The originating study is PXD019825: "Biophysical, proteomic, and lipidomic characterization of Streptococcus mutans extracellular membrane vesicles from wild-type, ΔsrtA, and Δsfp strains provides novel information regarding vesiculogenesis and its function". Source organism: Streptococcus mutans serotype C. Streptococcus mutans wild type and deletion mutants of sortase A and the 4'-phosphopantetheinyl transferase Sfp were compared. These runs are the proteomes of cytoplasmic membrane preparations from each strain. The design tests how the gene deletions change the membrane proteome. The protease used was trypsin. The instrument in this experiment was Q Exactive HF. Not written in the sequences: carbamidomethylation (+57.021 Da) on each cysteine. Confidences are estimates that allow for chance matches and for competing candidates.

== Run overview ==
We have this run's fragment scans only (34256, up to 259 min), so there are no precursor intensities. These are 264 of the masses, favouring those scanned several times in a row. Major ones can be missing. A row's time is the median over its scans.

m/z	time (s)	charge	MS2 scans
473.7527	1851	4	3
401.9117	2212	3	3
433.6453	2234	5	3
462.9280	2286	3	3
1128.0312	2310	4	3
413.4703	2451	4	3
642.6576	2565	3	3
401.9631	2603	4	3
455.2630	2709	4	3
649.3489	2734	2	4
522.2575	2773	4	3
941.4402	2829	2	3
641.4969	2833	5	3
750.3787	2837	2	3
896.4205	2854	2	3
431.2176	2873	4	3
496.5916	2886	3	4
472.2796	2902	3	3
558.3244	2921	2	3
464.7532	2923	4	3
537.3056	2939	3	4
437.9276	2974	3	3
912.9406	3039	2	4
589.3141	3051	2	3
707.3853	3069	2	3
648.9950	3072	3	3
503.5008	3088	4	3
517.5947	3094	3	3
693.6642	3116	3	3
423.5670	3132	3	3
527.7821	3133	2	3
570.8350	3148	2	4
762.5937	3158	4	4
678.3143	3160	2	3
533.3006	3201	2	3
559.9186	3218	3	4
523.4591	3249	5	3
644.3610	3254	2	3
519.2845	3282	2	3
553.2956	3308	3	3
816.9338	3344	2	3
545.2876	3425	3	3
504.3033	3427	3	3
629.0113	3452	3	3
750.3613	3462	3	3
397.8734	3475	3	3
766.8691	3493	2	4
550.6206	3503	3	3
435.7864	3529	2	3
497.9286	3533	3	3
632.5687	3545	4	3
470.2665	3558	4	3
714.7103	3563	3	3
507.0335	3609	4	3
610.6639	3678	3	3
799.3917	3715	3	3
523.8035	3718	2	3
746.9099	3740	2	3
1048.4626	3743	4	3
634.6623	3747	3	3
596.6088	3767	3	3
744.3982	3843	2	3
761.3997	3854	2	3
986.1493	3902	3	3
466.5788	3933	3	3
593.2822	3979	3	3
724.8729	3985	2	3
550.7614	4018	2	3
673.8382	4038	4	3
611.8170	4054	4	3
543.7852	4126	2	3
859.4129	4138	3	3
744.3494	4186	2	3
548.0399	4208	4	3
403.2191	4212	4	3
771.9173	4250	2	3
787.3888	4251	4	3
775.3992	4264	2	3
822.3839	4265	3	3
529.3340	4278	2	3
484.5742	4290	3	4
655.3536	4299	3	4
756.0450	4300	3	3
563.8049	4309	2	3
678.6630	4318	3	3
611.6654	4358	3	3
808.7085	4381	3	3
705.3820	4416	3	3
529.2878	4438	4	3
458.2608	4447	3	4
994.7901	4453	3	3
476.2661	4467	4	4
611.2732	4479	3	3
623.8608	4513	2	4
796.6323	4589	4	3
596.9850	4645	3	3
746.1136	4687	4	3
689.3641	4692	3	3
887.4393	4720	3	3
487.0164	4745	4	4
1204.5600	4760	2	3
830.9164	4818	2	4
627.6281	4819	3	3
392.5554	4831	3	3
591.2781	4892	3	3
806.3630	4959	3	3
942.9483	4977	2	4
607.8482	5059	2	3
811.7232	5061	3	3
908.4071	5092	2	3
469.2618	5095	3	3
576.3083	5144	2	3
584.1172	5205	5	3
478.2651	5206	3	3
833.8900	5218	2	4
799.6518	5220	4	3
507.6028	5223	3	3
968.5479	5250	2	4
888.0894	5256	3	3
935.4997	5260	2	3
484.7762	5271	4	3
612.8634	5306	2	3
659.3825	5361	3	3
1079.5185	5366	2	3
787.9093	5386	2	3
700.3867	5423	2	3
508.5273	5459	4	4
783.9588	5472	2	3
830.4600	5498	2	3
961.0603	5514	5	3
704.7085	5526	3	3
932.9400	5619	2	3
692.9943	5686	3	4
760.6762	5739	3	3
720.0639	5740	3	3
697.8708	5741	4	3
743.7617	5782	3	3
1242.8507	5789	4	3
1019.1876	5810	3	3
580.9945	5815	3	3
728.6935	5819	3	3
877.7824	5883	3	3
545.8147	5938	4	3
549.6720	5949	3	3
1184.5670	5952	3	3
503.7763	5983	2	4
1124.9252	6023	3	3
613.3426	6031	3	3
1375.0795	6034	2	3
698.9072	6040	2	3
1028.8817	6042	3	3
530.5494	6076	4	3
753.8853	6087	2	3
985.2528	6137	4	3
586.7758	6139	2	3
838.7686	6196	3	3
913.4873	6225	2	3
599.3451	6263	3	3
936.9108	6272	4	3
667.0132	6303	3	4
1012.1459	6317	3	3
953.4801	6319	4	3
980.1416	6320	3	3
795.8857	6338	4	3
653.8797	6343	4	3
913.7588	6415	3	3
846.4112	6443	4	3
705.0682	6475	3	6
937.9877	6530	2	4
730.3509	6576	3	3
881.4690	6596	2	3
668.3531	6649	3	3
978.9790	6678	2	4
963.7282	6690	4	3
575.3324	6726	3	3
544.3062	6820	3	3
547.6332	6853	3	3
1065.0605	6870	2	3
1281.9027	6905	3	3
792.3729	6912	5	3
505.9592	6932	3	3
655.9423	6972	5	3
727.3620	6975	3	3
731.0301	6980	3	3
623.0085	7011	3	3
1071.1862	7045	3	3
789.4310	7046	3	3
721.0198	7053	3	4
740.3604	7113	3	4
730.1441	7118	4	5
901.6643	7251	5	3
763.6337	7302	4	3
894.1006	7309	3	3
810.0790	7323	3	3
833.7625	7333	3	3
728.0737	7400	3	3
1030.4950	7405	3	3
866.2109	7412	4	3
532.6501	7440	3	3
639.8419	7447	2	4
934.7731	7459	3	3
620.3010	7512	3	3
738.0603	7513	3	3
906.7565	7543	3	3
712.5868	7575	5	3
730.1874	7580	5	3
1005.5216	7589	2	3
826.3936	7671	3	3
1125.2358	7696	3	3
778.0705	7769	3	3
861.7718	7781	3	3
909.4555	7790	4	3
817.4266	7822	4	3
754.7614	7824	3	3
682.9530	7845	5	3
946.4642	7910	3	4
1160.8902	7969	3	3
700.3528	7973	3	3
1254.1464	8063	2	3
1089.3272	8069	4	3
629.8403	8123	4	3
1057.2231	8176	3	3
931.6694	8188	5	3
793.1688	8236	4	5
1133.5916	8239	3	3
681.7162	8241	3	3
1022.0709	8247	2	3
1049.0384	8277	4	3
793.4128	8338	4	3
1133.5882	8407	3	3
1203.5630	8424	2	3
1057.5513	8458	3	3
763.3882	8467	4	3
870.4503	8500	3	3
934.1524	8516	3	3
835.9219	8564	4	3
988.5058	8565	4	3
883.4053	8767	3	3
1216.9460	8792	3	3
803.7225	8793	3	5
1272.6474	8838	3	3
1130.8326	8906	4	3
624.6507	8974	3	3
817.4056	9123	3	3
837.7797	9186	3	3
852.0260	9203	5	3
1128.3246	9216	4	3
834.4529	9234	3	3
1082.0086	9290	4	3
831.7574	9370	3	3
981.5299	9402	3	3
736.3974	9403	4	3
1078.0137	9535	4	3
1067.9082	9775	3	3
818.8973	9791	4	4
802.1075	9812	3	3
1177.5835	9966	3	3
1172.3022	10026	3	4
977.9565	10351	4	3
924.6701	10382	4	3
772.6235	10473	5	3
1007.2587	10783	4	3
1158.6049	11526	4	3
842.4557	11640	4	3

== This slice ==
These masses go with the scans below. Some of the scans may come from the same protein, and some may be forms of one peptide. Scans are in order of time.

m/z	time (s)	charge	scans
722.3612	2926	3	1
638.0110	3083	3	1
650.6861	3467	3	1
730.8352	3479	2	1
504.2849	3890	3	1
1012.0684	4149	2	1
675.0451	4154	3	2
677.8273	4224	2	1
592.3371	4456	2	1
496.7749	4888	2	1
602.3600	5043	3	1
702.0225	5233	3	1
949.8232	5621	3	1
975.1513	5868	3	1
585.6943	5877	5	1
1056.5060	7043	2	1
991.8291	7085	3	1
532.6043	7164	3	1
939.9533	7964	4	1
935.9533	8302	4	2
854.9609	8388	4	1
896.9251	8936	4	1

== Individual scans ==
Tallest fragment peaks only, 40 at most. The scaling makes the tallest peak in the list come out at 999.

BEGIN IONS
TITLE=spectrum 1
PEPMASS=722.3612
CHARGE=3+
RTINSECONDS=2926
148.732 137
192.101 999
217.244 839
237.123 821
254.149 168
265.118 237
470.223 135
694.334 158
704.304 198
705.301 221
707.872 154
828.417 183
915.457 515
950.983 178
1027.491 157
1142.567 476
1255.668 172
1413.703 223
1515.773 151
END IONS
Interpreted peaks:
237.123,a2
265.118,b2
828.417,y7
915.457,y8
950.983,y18²⁺
1142.567,y10
1255.668,y11
Interpretation: YTGTDLTGTLNLSAEKDHTK, probability 0.90
From: Osmoprotectant ABC transporter substrate-binding protein (IGS65_007395, A0AAX1K1X3)

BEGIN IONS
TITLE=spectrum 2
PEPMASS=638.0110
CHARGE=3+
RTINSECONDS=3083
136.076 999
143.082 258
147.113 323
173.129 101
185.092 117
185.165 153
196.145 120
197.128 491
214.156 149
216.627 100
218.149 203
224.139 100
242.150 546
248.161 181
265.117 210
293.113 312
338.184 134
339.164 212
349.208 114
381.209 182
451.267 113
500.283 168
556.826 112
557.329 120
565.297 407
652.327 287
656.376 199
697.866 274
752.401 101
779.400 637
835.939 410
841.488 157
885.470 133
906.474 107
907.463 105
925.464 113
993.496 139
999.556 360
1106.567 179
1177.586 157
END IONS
Interpreted peaks:
136.076,immonium Y
143.082,b2
147.113,y1
185.092,int. SP
214.156,a3
218.149,y2
224.139,b3-H2O
242.150,b3
381.209,y3
500.283,b5-H2O
565.297,y5
652.327,y6
697.866,y13²⁺
779.400,y14²⁺
835.939,y15²⁺
885.470,y16²⁺
Interpretation: AAVLYADRVTTVSPSYAK, probability 0.99
From: Glycogen synthase (glgA, Q8CWX0)

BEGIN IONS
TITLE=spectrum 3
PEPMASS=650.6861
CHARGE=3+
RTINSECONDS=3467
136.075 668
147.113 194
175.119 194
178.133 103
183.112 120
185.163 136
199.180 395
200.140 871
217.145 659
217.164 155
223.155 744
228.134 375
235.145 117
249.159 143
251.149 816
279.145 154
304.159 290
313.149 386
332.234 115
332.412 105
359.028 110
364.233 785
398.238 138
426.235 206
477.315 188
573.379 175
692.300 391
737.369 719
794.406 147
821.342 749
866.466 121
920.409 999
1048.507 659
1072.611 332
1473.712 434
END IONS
Interpreted peaks:
175.119,y1
199.180,a2
200.140,int. NI-CO
223.155,int. IH-CO
228.134,int. NI
251.149,int. IH
304.159,y2
313.149,int. PTN
364.233,b3
426.235,int. LPTN
477.315,b4
692.300,y5
737.369,y12²⁺
821.342,y6
920.409,y7
1048.507,y8
1473.712,y12
Interpretation: IIHLPTNIKVEMQEER, probability 0.99
From: Peptide chain release factor 1 (prfA, Q8DU64)

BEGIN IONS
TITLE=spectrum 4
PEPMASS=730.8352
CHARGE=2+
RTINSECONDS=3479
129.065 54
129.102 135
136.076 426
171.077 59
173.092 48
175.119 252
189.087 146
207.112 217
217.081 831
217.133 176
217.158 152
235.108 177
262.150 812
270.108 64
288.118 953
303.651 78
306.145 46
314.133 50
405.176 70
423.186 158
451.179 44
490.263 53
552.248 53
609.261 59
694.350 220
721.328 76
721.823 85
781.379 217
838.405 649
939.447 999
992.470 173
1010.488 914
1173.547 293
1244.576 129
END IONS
Interpreted peaks:
136.076,immonium Y
173.092,int. AT
175.119,y1
189.087,a2
207.112,int. AY-CO
217.081,b2
235.108,int. AY
262.150,y2
270.108,b3-H2O
288.118,b3
306.145,int. AYA
423.186,a4
451.179,b4
490.263,y4
694.350,y6
721.823,precursor-H2O²⁺
781.379,y7
838.405,y8
939.447,y9
992.470,y10-H2O
1010.488,y10
1173.547,y11
1244.576,y12
Interpretation: TDAYATGSGFLDSR, probability 0.99
From: LysR family transcriptional regulator (IGS65_003870, A0AAX1K538)

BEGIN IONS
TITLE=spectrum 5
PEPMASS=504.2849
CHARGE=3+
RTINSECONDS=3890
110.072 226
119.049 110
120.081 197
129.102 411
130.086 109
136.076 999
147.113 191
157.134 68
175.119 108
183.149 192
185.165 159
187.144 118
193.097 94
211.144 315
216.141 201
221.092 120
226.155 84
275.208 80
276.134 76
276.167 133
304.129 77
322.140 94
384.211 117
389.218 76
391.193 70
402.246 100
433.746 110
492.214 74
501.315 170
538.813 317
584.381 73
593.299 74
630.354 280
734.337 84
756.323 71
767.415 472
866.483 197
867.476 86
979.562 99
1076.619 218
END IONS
Interpreted peaks:
110.072,immonium H
136.076,immonium Y
175.119,y1
183.149,int. LP-CO
193.097,a2
211.144,int. LP
221.092,b2
304.129,b3-H2O
322.140,b3
384.211,y7²⁺
402.246,y4
433.746,y8²⁺
501.315,y5
538.813,y10²⁺
630.354,y6
767.415,y7
866.483,y8
979.562,y9
1076.619,y10
Interpretation: YGTLPLVHEVGGLR, probability 0.99
From: Glycogen synthase (glgA, Q8CWX0)

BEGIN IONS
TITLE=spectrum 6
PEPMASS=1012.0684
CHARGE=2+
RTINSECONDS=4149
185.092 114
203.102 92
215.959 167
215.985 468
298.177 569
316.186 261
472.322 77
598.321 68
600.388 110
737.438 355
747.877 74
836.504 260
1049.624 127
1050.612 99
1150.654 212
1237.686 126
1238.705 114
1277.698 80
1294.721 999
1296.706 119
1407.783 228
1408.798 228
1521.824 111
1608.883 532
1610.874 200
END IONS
Interpreted peaks:
185.092,b2-H2O
203.102,b2
298.177,b3-H2O
316.186,b3
472.322,y4
598.321,b6-H2O
600.388,y5
737.438,y6
836.504,y7
1049.624,y9
1150.654,y10
1237.686,y11
1277.698,y12-NH3
1294.721,y12
1407.783,y13
1408.798,y13 M+1
1521.824,y14
1608.883,y15
Interpretation: TTLVSNLGSTNVVHQALIR, probability 0.99
From: Osmoprotectant ABC transporter substrate-binding protein (IGS65_007395, A0AAX1K1X3)

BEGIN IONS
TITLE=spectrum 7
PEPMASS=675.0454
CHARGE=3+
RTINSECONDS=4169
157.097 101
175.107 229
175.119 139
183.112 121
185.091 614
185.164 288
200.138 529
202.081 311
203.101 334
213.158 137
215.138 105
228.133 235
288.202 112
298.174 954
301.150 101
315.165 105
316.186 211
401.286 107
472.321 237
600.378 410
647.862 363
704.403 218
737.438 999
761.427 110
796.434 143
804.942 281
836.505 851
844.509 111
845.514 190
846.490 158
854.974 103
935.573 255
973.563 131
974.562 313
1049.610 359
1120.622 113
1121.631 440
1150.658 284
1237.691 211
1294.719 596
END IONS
The same neutral mass as scan 6, at another charge and at about the same time. Recurring here: that scan's y4, y5, y6, y7, y9, y10, y11 and y12.
Interpreted peaks:
175.107,a2
175.119,y1
185.091,b2-H2O
185.164,int. LV-CO
200.138,int. NL-CO
202.081,int. SN
203.101,b2
213.158,int. LV
215.138,int. TL
228.133,int. NL
288.202,y2
298.174,b3-H2O
301.150,int. VSN
315.165,int. SNL
316.186,b3
401.286,y3
472.321,y4
600.378,y5
647.862,y12²⁺
704.403,y13²⁺
737.438,y6
761.427,y14²⁺
796.434,y15-NH3²⁺
804.942,y15²⁺
836.505,y7
935.573,y8
1049.610,y9
1150.658,y10
1237.691,y11
1294.719,y12
Interpretation: TTLVSNLGSTNVVHQALIR, probability 0.99
From: Osmoprotectant ABC transporter substrate-binding protein (IGS65_007395, A0AAX1K1X3)

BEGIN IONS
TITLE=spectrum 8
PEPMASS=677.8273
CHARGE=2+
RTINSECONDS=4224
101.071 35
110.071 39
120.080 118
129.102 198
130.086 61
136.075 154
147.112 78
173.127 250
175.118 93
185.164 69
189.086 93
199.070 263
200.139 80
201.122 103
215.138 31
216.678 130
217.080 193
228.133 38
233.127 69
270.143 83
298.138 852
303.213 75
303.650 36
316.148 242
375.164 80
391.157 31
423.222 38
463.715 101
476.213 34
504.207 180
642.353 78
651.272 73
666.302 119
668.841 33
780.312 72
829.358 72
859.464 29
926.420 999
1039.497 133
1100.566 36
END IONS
Interpreted peaks:
120.080,immonium F
129.102,y1-H2O
130.086,y1-NH3
136.075,immonium Y
147.112,y1
173.127,int. TV-CO
189.086,a2
199.070,b2-H2O
201.122,int. TV
217.080,b2
298.138,b3-H2O
316.148,b3
375.164,int. PYN
391.157,int. NEF
423.222,y3
463.715,y7²⁺
504.207,int. PYNE
651.272,int. PYNEF
666.302,y5
780.312,int. PYNEFE
829.358,y6
926.420,y7
1039.497,y8
Interpretation: DTVIPYNEFEK, probability 0.99
From: Glycogen synthase (glgA, Q8CWX0)

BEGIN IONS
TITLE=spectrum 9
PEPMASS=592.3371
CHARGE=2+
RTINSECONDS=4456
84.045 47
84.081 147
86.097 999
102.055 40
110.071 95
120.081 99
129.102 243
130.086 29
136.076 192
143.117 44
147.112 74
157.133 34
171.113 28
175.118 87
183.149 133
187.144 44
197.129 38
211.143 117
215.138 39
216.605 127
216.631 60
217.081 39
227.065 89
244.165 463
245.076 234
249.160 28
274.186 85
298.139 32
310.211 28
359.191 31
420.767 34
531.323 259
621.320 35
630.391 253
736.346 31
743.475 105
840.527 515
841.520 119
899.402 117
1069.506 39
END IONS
Interpreted peaks:
84.045,immonium E-H2O
86.097,immonium L/I
102.055,a1
143.117,int. GI-CO
171.113,int. GI
175.118,y1
183.149,int. PL-CO
197.129,int. VP
211.143,int. PL
217.081,a2
227.065,b2-H2O
245.076,b2
310.211,int. VPL
420.767,y8²⁺
531.323,y5
630.391,y6
743.475,y7
840.527,y8
Interpretation: EDVPLVGIVSR, probability 0.98
From: Glycogen synthase (glgA, Q8CWX0)

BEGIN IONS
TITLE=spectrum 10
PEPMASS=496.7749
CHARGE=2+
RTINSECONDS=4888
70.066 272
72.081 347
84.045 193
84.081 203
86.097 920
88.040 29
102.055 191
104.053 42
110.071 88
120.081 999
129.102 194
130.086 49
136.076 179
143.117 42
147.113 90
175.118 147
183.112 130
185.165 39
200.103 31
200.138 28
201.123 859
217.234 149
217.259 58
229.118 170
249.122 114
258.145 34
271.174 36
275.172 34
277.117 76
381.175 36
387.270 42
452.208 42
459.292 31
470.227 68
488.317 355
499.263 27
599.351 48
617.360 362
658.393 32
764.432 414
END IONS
Interpreted peaks:
84.045,immonium Q-NH3
84.081,immonium K-NH3
86.097,immonium L/I
88.040,immonium D
104.053,immonium M
129.102,y1-H2O
130.086,y1-NH3
147.113,y1
201.123,a2
229.118,b2
258.145,y2-NH3
275.172,y2
764.432,y6
Interpretation: IDLKTM[Oxidation]QK, probability 0.30
From: Osmoprotectant ABC transporter substrate-binding protein (IGS65_007395, A0AAX1K1X3), if the peptide is right

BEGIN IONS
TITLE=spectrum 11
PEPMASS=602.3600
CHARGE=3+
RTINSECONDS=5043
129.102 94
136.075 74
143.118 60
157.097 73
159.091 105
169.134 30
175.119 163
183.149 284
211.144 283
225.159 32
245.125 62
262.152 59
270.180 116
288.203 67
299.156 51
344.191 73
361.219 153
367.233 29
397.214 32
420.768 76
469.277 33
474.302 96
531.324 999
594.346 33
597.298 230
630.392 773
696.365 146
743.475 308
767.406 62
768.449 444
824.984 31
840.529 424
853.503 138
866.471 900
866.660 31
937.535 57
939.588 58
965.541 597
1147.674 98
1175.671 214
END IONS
Compared with scan 9, the neutral mass is about 621.40 Da heavier. The peaks in common include that scan's y1, y5, y6, y7, y8 and y8²⁺. Moved by the same mass: that scan's b2 to 866.471 (b8 here).
Interpreted peaks:
129.102,a2
157.097,b2
175.119,y1
183.149,int. LP-CO
211.144,int. LP
245.125,y2-NH3
262.152,y2
270.180,b3
344.191,y3-NH3
361.219,y3
367.233,b4
420.768,y8²⁺
474.302,y4
531.324,y5
597.298,int. PVRED
630.392,y6
696.365,int. PVREDV
743.475,y7
768.449,y14²⁺
824.984,y15²⁺
840.529,y8
853.503,y16²⁺
866.471,b8
939.588,y9
965.541,b9
1147.674,a11
1175.671,b11
Interpretation: VGLPVREDVPLVGIVSR, probability 0.99
From: Glycogen synthase (glgA, Q8CWX0)

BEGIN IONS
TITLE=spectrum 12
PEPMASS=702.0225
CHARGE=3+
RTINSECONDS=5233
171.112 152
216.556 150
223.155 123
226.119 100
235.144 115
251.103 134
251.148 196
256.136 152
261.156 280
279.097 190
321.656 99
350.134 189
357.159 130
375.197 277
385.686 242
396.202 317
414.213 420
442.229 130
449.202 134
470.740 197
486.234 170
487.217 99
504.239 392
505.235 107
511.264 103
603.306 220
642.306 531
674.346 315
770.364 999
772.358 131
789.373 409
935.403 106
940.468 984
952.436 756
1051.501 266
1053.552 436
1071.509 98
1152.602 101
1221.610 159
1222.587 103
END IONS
Interpreted peaks:
171.112,int. IG
223.155,a2
251.103,int. YD-CO
251.148,b2
256.136,b4²⁺
261.156,y2
279.097,int. YD
321.656,b5²⁺
350.134,int. YDA
357.159,int. PMQ
375.197,y3
385.686,b6²⁺
396.202,b3-H2O
414.213,b3
442.229,b7²⁺
449.202,int. VYDA
470.740,b8²⁺
486.234,y4-H2O
487.217,y4-NH3
504.239,y4
511.264,b4
603.306,y5
642.306,b5
674.346,y6
770.364,b6
789.373,y7
935.403,y8-NH3
940.468,b8
952.436,y8
1051.501,y9
1053.552,b9
1221.610,y11
Interpretation: HIYPMQIGLVYDAVENNK, probability 0.99
From: Osmoprotectant ABC transporter substrate-binding protein (IGS65_007395, A0AAX1K1X3)

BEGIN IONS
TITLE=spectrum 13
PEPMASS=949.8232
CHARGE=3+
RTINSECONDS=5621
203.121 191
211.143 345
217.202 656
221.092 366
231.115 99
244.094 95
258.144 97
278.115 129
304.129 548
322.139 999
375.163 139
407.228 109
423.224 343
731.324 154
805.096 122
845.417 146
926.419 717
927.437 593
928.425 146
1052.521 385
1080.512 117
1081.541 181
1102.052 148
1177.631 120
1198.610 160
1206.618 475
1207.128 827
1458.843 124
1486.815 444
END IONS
Interpreted peaks: -
Interpretation: not identified

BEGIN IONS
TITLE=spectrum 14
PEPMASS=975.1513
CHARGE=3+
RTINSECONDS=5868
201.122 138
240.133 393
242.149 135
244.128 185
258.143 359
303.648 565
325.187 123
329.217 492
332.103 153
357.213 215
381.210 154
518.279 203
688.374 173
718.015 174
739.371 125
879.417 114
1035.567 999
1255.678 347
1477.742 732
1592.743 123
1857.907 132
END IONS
Interpreted peaks:
201.122,b2
240.133,b3-H2O
244.128,int. SGV
258.143,b3
329.217,a4
357.213,b4
381.210,y3
688.374,y6
739.371,y13²⁺
1035.567,y9
1477.742,y13
Interpretation: LSGVVNGIDTDLFDPETDPHLAVHFSK, probability 0.90
From: Glycogen synthase (glgA, Q8CWX0)

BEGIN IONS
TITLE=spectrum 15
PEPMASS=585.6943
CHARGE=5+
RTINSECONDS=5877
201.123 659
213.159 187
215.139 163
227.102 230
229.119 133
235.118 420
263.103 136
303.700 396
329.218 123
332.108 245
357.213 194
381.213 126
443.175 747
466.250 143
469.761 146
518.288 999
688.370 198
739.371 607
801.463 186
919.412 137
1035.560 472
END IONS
Interpreted peaks:
201.123,b2
227.102,int. PE
229.119,int. ID
235.118,int. PH
263.103,int. FD
329.218,a4
332.108,int. DTD
357.213,b4
381.213,y3
443.175,int. DPET
469.761,y8²⁺
518.288,y9²⁺
688.370,y6
739.371,y13²⁺
801.463,y7
1035.560,y9
Interpretation: LSGVVNGIDTDLFDPETDPHLAVHFSK as its M+1 isotope, probability 0.50; alternatively LSGVVN[Deamidated]GIDTDLFDPETDPHLAVHFSK, probability 0.40
Deamidation and a 13C precursor both add about 1 Da.
From: Glycogen synthase (glgA, Q8CWX0)

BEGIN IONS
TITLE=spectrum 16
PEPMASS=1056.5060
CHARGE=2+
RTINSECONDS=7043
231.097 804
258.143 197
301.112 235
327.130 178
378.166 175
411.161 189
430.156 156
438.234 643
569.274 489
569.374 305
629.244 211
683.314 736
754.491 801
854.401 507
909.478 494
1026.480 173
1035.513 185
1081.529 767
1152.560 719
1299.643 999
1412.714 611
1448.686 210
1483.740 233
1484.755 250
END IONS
Interpreted peaks:
258.143,y2-NH3
301.112,int. AGGD
411.161,b6-H2O
438.234,y3
569.274,y4
629.244,b8
683.314,y5
909.478,y7
1081.529,y9
1152.560,y10
1299.643,y11
1412.714,y12
1483.740,y13
1484.755,y13 M+1
Interpretation: GAAGGDEAALFAGDLLNMYQK, probability 0.90
From: Peptide chain release factor 1 (prfA, Q8DU64)

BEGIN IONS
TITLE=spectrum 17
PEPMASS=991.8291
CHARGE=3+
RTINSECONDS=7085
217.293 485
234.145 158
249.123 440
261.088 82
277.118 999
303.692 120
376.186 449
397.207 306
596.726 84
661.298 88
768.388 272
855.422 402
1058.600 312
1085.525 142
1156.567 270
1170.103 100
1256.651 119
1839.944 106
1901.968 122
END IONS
Interpreted peaks:
234.145,y2
249.123,a2
261.088,int. ME
277.118,b2
376.186,b3
397.207,y3
768.388,y7
855.422,y8
1085.525,y10
1156.567,y11
Interpretation: FEVMEASANGVGGLKEVVAMVSGQSVYSK, probability 0.90
From: Peptide chain release factor 1 (prfA, Q8DU64)

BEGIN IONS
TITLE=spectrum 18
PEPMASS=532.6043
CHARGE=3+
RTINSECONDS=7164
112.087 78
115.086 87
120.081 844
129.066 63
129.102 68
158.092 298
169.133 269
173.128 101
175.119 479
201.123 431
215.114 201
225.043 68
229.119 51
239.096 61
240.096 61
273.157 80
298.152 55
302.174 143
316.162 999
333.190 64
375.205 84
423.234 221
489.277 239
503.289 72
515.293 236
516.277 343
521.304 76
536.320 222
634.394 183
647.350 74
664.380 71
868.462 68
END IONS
Interpreted peaks:
112.087,immonium R-NH3
120.081,immonium F
158.092,y1-NH3
175.119,y1
201.123,a2
229.119,b2
423.234,y3
536.320,y4
647.350,y5-NH3
664.380,y5
868.462,y7
Interpretation: DLEQELGFQIFTR, probability 0.90
From: LysR family transcriptional regulator (IGS65_003870, A0AAX1K538)

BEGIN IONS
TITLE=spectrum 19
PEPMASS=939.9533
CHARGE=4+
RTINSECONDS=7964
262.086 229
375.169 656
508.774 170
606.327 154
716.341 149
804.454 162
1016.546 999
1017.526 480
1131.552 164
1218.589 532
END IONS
Interpreted peaks:
262.086,b2
375.169,b3
508.774,y9²⁺
606.327,y5
804.454,y7
1016.546,y9
1131.552,y10
1218.589,y11
Interpretation: M[Oxidation]NIYDQLQAVEDRYEELGELLSDPDVVSDTKR, probability 0.60
From: Peptide chain release factor 1 (prfA, Q8DU64), if the peptide is right

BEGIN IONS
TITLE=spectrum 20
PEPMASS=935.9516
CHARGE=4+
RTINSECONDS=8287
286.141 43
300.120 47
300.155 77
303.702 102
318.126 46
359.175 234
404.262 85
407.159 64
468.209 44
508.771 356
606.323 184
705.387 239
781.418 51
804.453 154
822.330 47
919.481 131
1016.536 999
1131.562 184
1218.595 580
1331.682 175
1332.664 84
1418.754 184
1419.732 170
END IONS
Interpreted peaks:
300.120,int. SDP
300.155,int. AVE
359.175,b3
404.262,y3
407.159,int. YDQ
508.771,y9²⁺
606.323,y5
705.387,y6
804.453,y7
919.481,y8
1016.536,y9
1131.562,y10
1218.595,y11
1331.682,y12
1332.664,y23²⁺
Interpretation: MNIYDQLQAVEDRYEELGELLSDPDVVSDTKR, probability 0.90
From: Peptide chain release factor 1 (prfA, Q8DU64)

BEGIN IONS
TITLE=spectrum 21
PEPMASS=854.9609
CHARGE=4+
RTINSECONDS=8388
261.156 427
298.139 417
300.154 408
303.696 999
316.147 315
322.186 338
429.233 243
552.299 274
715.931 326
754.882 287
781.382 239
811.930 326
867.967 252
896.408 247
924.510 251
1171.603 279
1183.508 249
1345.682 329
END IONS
Interpreted peaks:
261.156,y2
298.139,b3-H2O
300.154,int. IDA
316.147,b3
429.233,b4
754.882,y12²⁺
867.967,y14²⁺
924.510,y15²⁺
1171.603,b11
1345.682,y11
Interpretation: LDSILSGKLDEVIDALILYDQTQKLEELNK, probability 0.90
From: Peptide chain release factor 1 (prfA, Q8DU64)

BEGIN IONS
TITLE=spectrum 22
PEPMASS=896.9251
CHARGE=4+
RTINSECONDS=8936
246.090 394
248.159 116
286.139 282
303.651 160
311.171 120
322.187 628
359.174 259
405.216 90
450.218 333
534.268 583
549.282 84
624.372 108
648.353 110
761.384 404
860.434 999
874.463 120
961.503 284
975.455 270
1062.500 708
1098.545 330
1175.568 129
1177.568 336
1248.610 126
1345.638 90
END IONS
Against scan 20, the neutral mass is about 156.11 Da lighter. Shared peaks include that scan's b3. Moved by the same mass: scan 20's y3 to 248.159 (y2 here), y5 to 450.218 (y4 here), y6 to 549.282 (y5 here), y7 to 648.353 (y6 here), y9 to 860.434 (y8 here).
Interpreted peaks:
246.090,b2
248.159,y2
359.174,b3
450.218,y4
549.282,y5
648.353,y6
860.434,y8
975.455,y9
1062.500,y10
1175.568,y11
1345.638,y24-NH3²⁺
Interpretation: MNIYDQLQAVEDRYEELGELLSDPDVVSDTK, probability 0.90
From: Peptide chain release factor 1 (prfA, Q8DU64)
Likely also present: GLDFPNVTLVGVLNADTSLNLPDFR [z=3] - b3 286.139, y2 322.187, y4 534.268, y8 961.503, y11 1248.610

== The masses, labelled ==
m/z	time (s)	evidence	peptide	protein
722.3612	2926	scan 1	YTGTDLTGTLNLSAEKDHTK	Osmoprotectant ABC transporter substrate-binding protein (A0AAX1K1X3)
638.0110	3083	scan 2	AAVLYADRVTTVSPSYAK	glgA
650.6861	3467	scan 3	IIHLPTNIKVEMQEER	prfA
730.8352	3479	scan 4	TDAYATGSGFLDSR	LysR family transcriptional regulator (A0AAX1K538)
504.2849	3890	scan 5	YGTLPLVHEVGGLR	glgA
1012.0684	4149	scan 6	TTLVSNLGSTNVVHQALIR	Osmoprotectant ABC transporter substrate-binding protein (A0AAX1K1X3)
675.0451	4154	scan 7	TTLVSNLGSTNVVHQALIR	Osmoprotectant ABC transporter substrate-binding protein (A0AAX1K1X3)
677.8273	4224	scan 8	DTVIPYNEFEK	glgA
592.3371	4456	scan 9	EDVPLVGIVSR	glgA
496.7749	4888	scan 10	IDLKTM[Oxidation]QK (only a guess)	Osmoprotectant ABC transporter substrate-binding protein (A0AAX1K1X3), if the peptide is right
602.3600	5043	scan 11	VGLPVREDVPLVGIVSR	glgA
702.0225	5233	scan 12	HIYPMQIGLVYDAVENNK	Osmoprotectant ABC transporter substrate-binding protein (A0AAX1K1X3)
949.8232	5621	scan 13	unassigned	-
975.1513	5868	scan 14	LSGVVNGIDTDLFDPETDPHLAVHFSK	glgA
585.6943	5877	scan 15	LSGVVNGIDTDLFDPETDPHLAVHFSK as its M+1 isotope (uncertain)	glgA
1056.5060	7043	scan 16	GAAGGDEAALFAGDLLNMYQK	prfA
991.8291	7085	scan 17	FEVMEASANGVGGLKEVVAMVSGQSVYSK	prfA
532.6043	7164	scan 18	DLEQELGFQIFTR	LysR family transcriptional regulator (A0AAX1K538)
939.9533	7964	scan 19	M[Oxidation]NIYDQLQAVEDRYEELGELLSDPDVVSDTKR (uncertain)	prfA, if the peptide is right
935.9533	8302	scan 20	MNIYDQLQAVEDRYEELGELLSDPDVVSDTKR	prfA
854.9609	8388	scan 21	LDSILSGKLDEVIDALILYDQTQKLEELNK	prfA
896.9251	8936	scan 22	MNIYDQLQAVEDRYEELGELLSDPDVVSDTK	prfA

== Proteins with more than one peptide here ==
- Scans 1, 6, 7 and 12: 3 peptides of Osmoprotectant ABC transporter substrate-binding protein (IGS65_007395, A0AAX1K1X3). These scans cover residues 67-85, 95-114 and 197-214 of its 311 residues. Scan 10 may belong here too.
- Scans 2, 5, 8, 9, 11, 14 and 15: 6 peptides of Glycogen synthase (glgA, Q8CWX0). These scans cover residues 203-220, 242-268, 285-301 and 390-414 of its 476 residues.
- Scans 3, 16, 17, 20, 21 and 22: 6 peptides of Peptide chain release factor 1 (prfA, Q8DU64). These scans cover residues 1-32, 119-139, 148-176, 247-262 and 330-359 of its 359 residues. Scan 19 may belong here too.
- Scans 4 and 18: 2 peptides of LysR family transcriptional regulator (IGS65_003870, A0AAX1K538). These scans cover residues 38-50 and 240-253 of its 301 residues.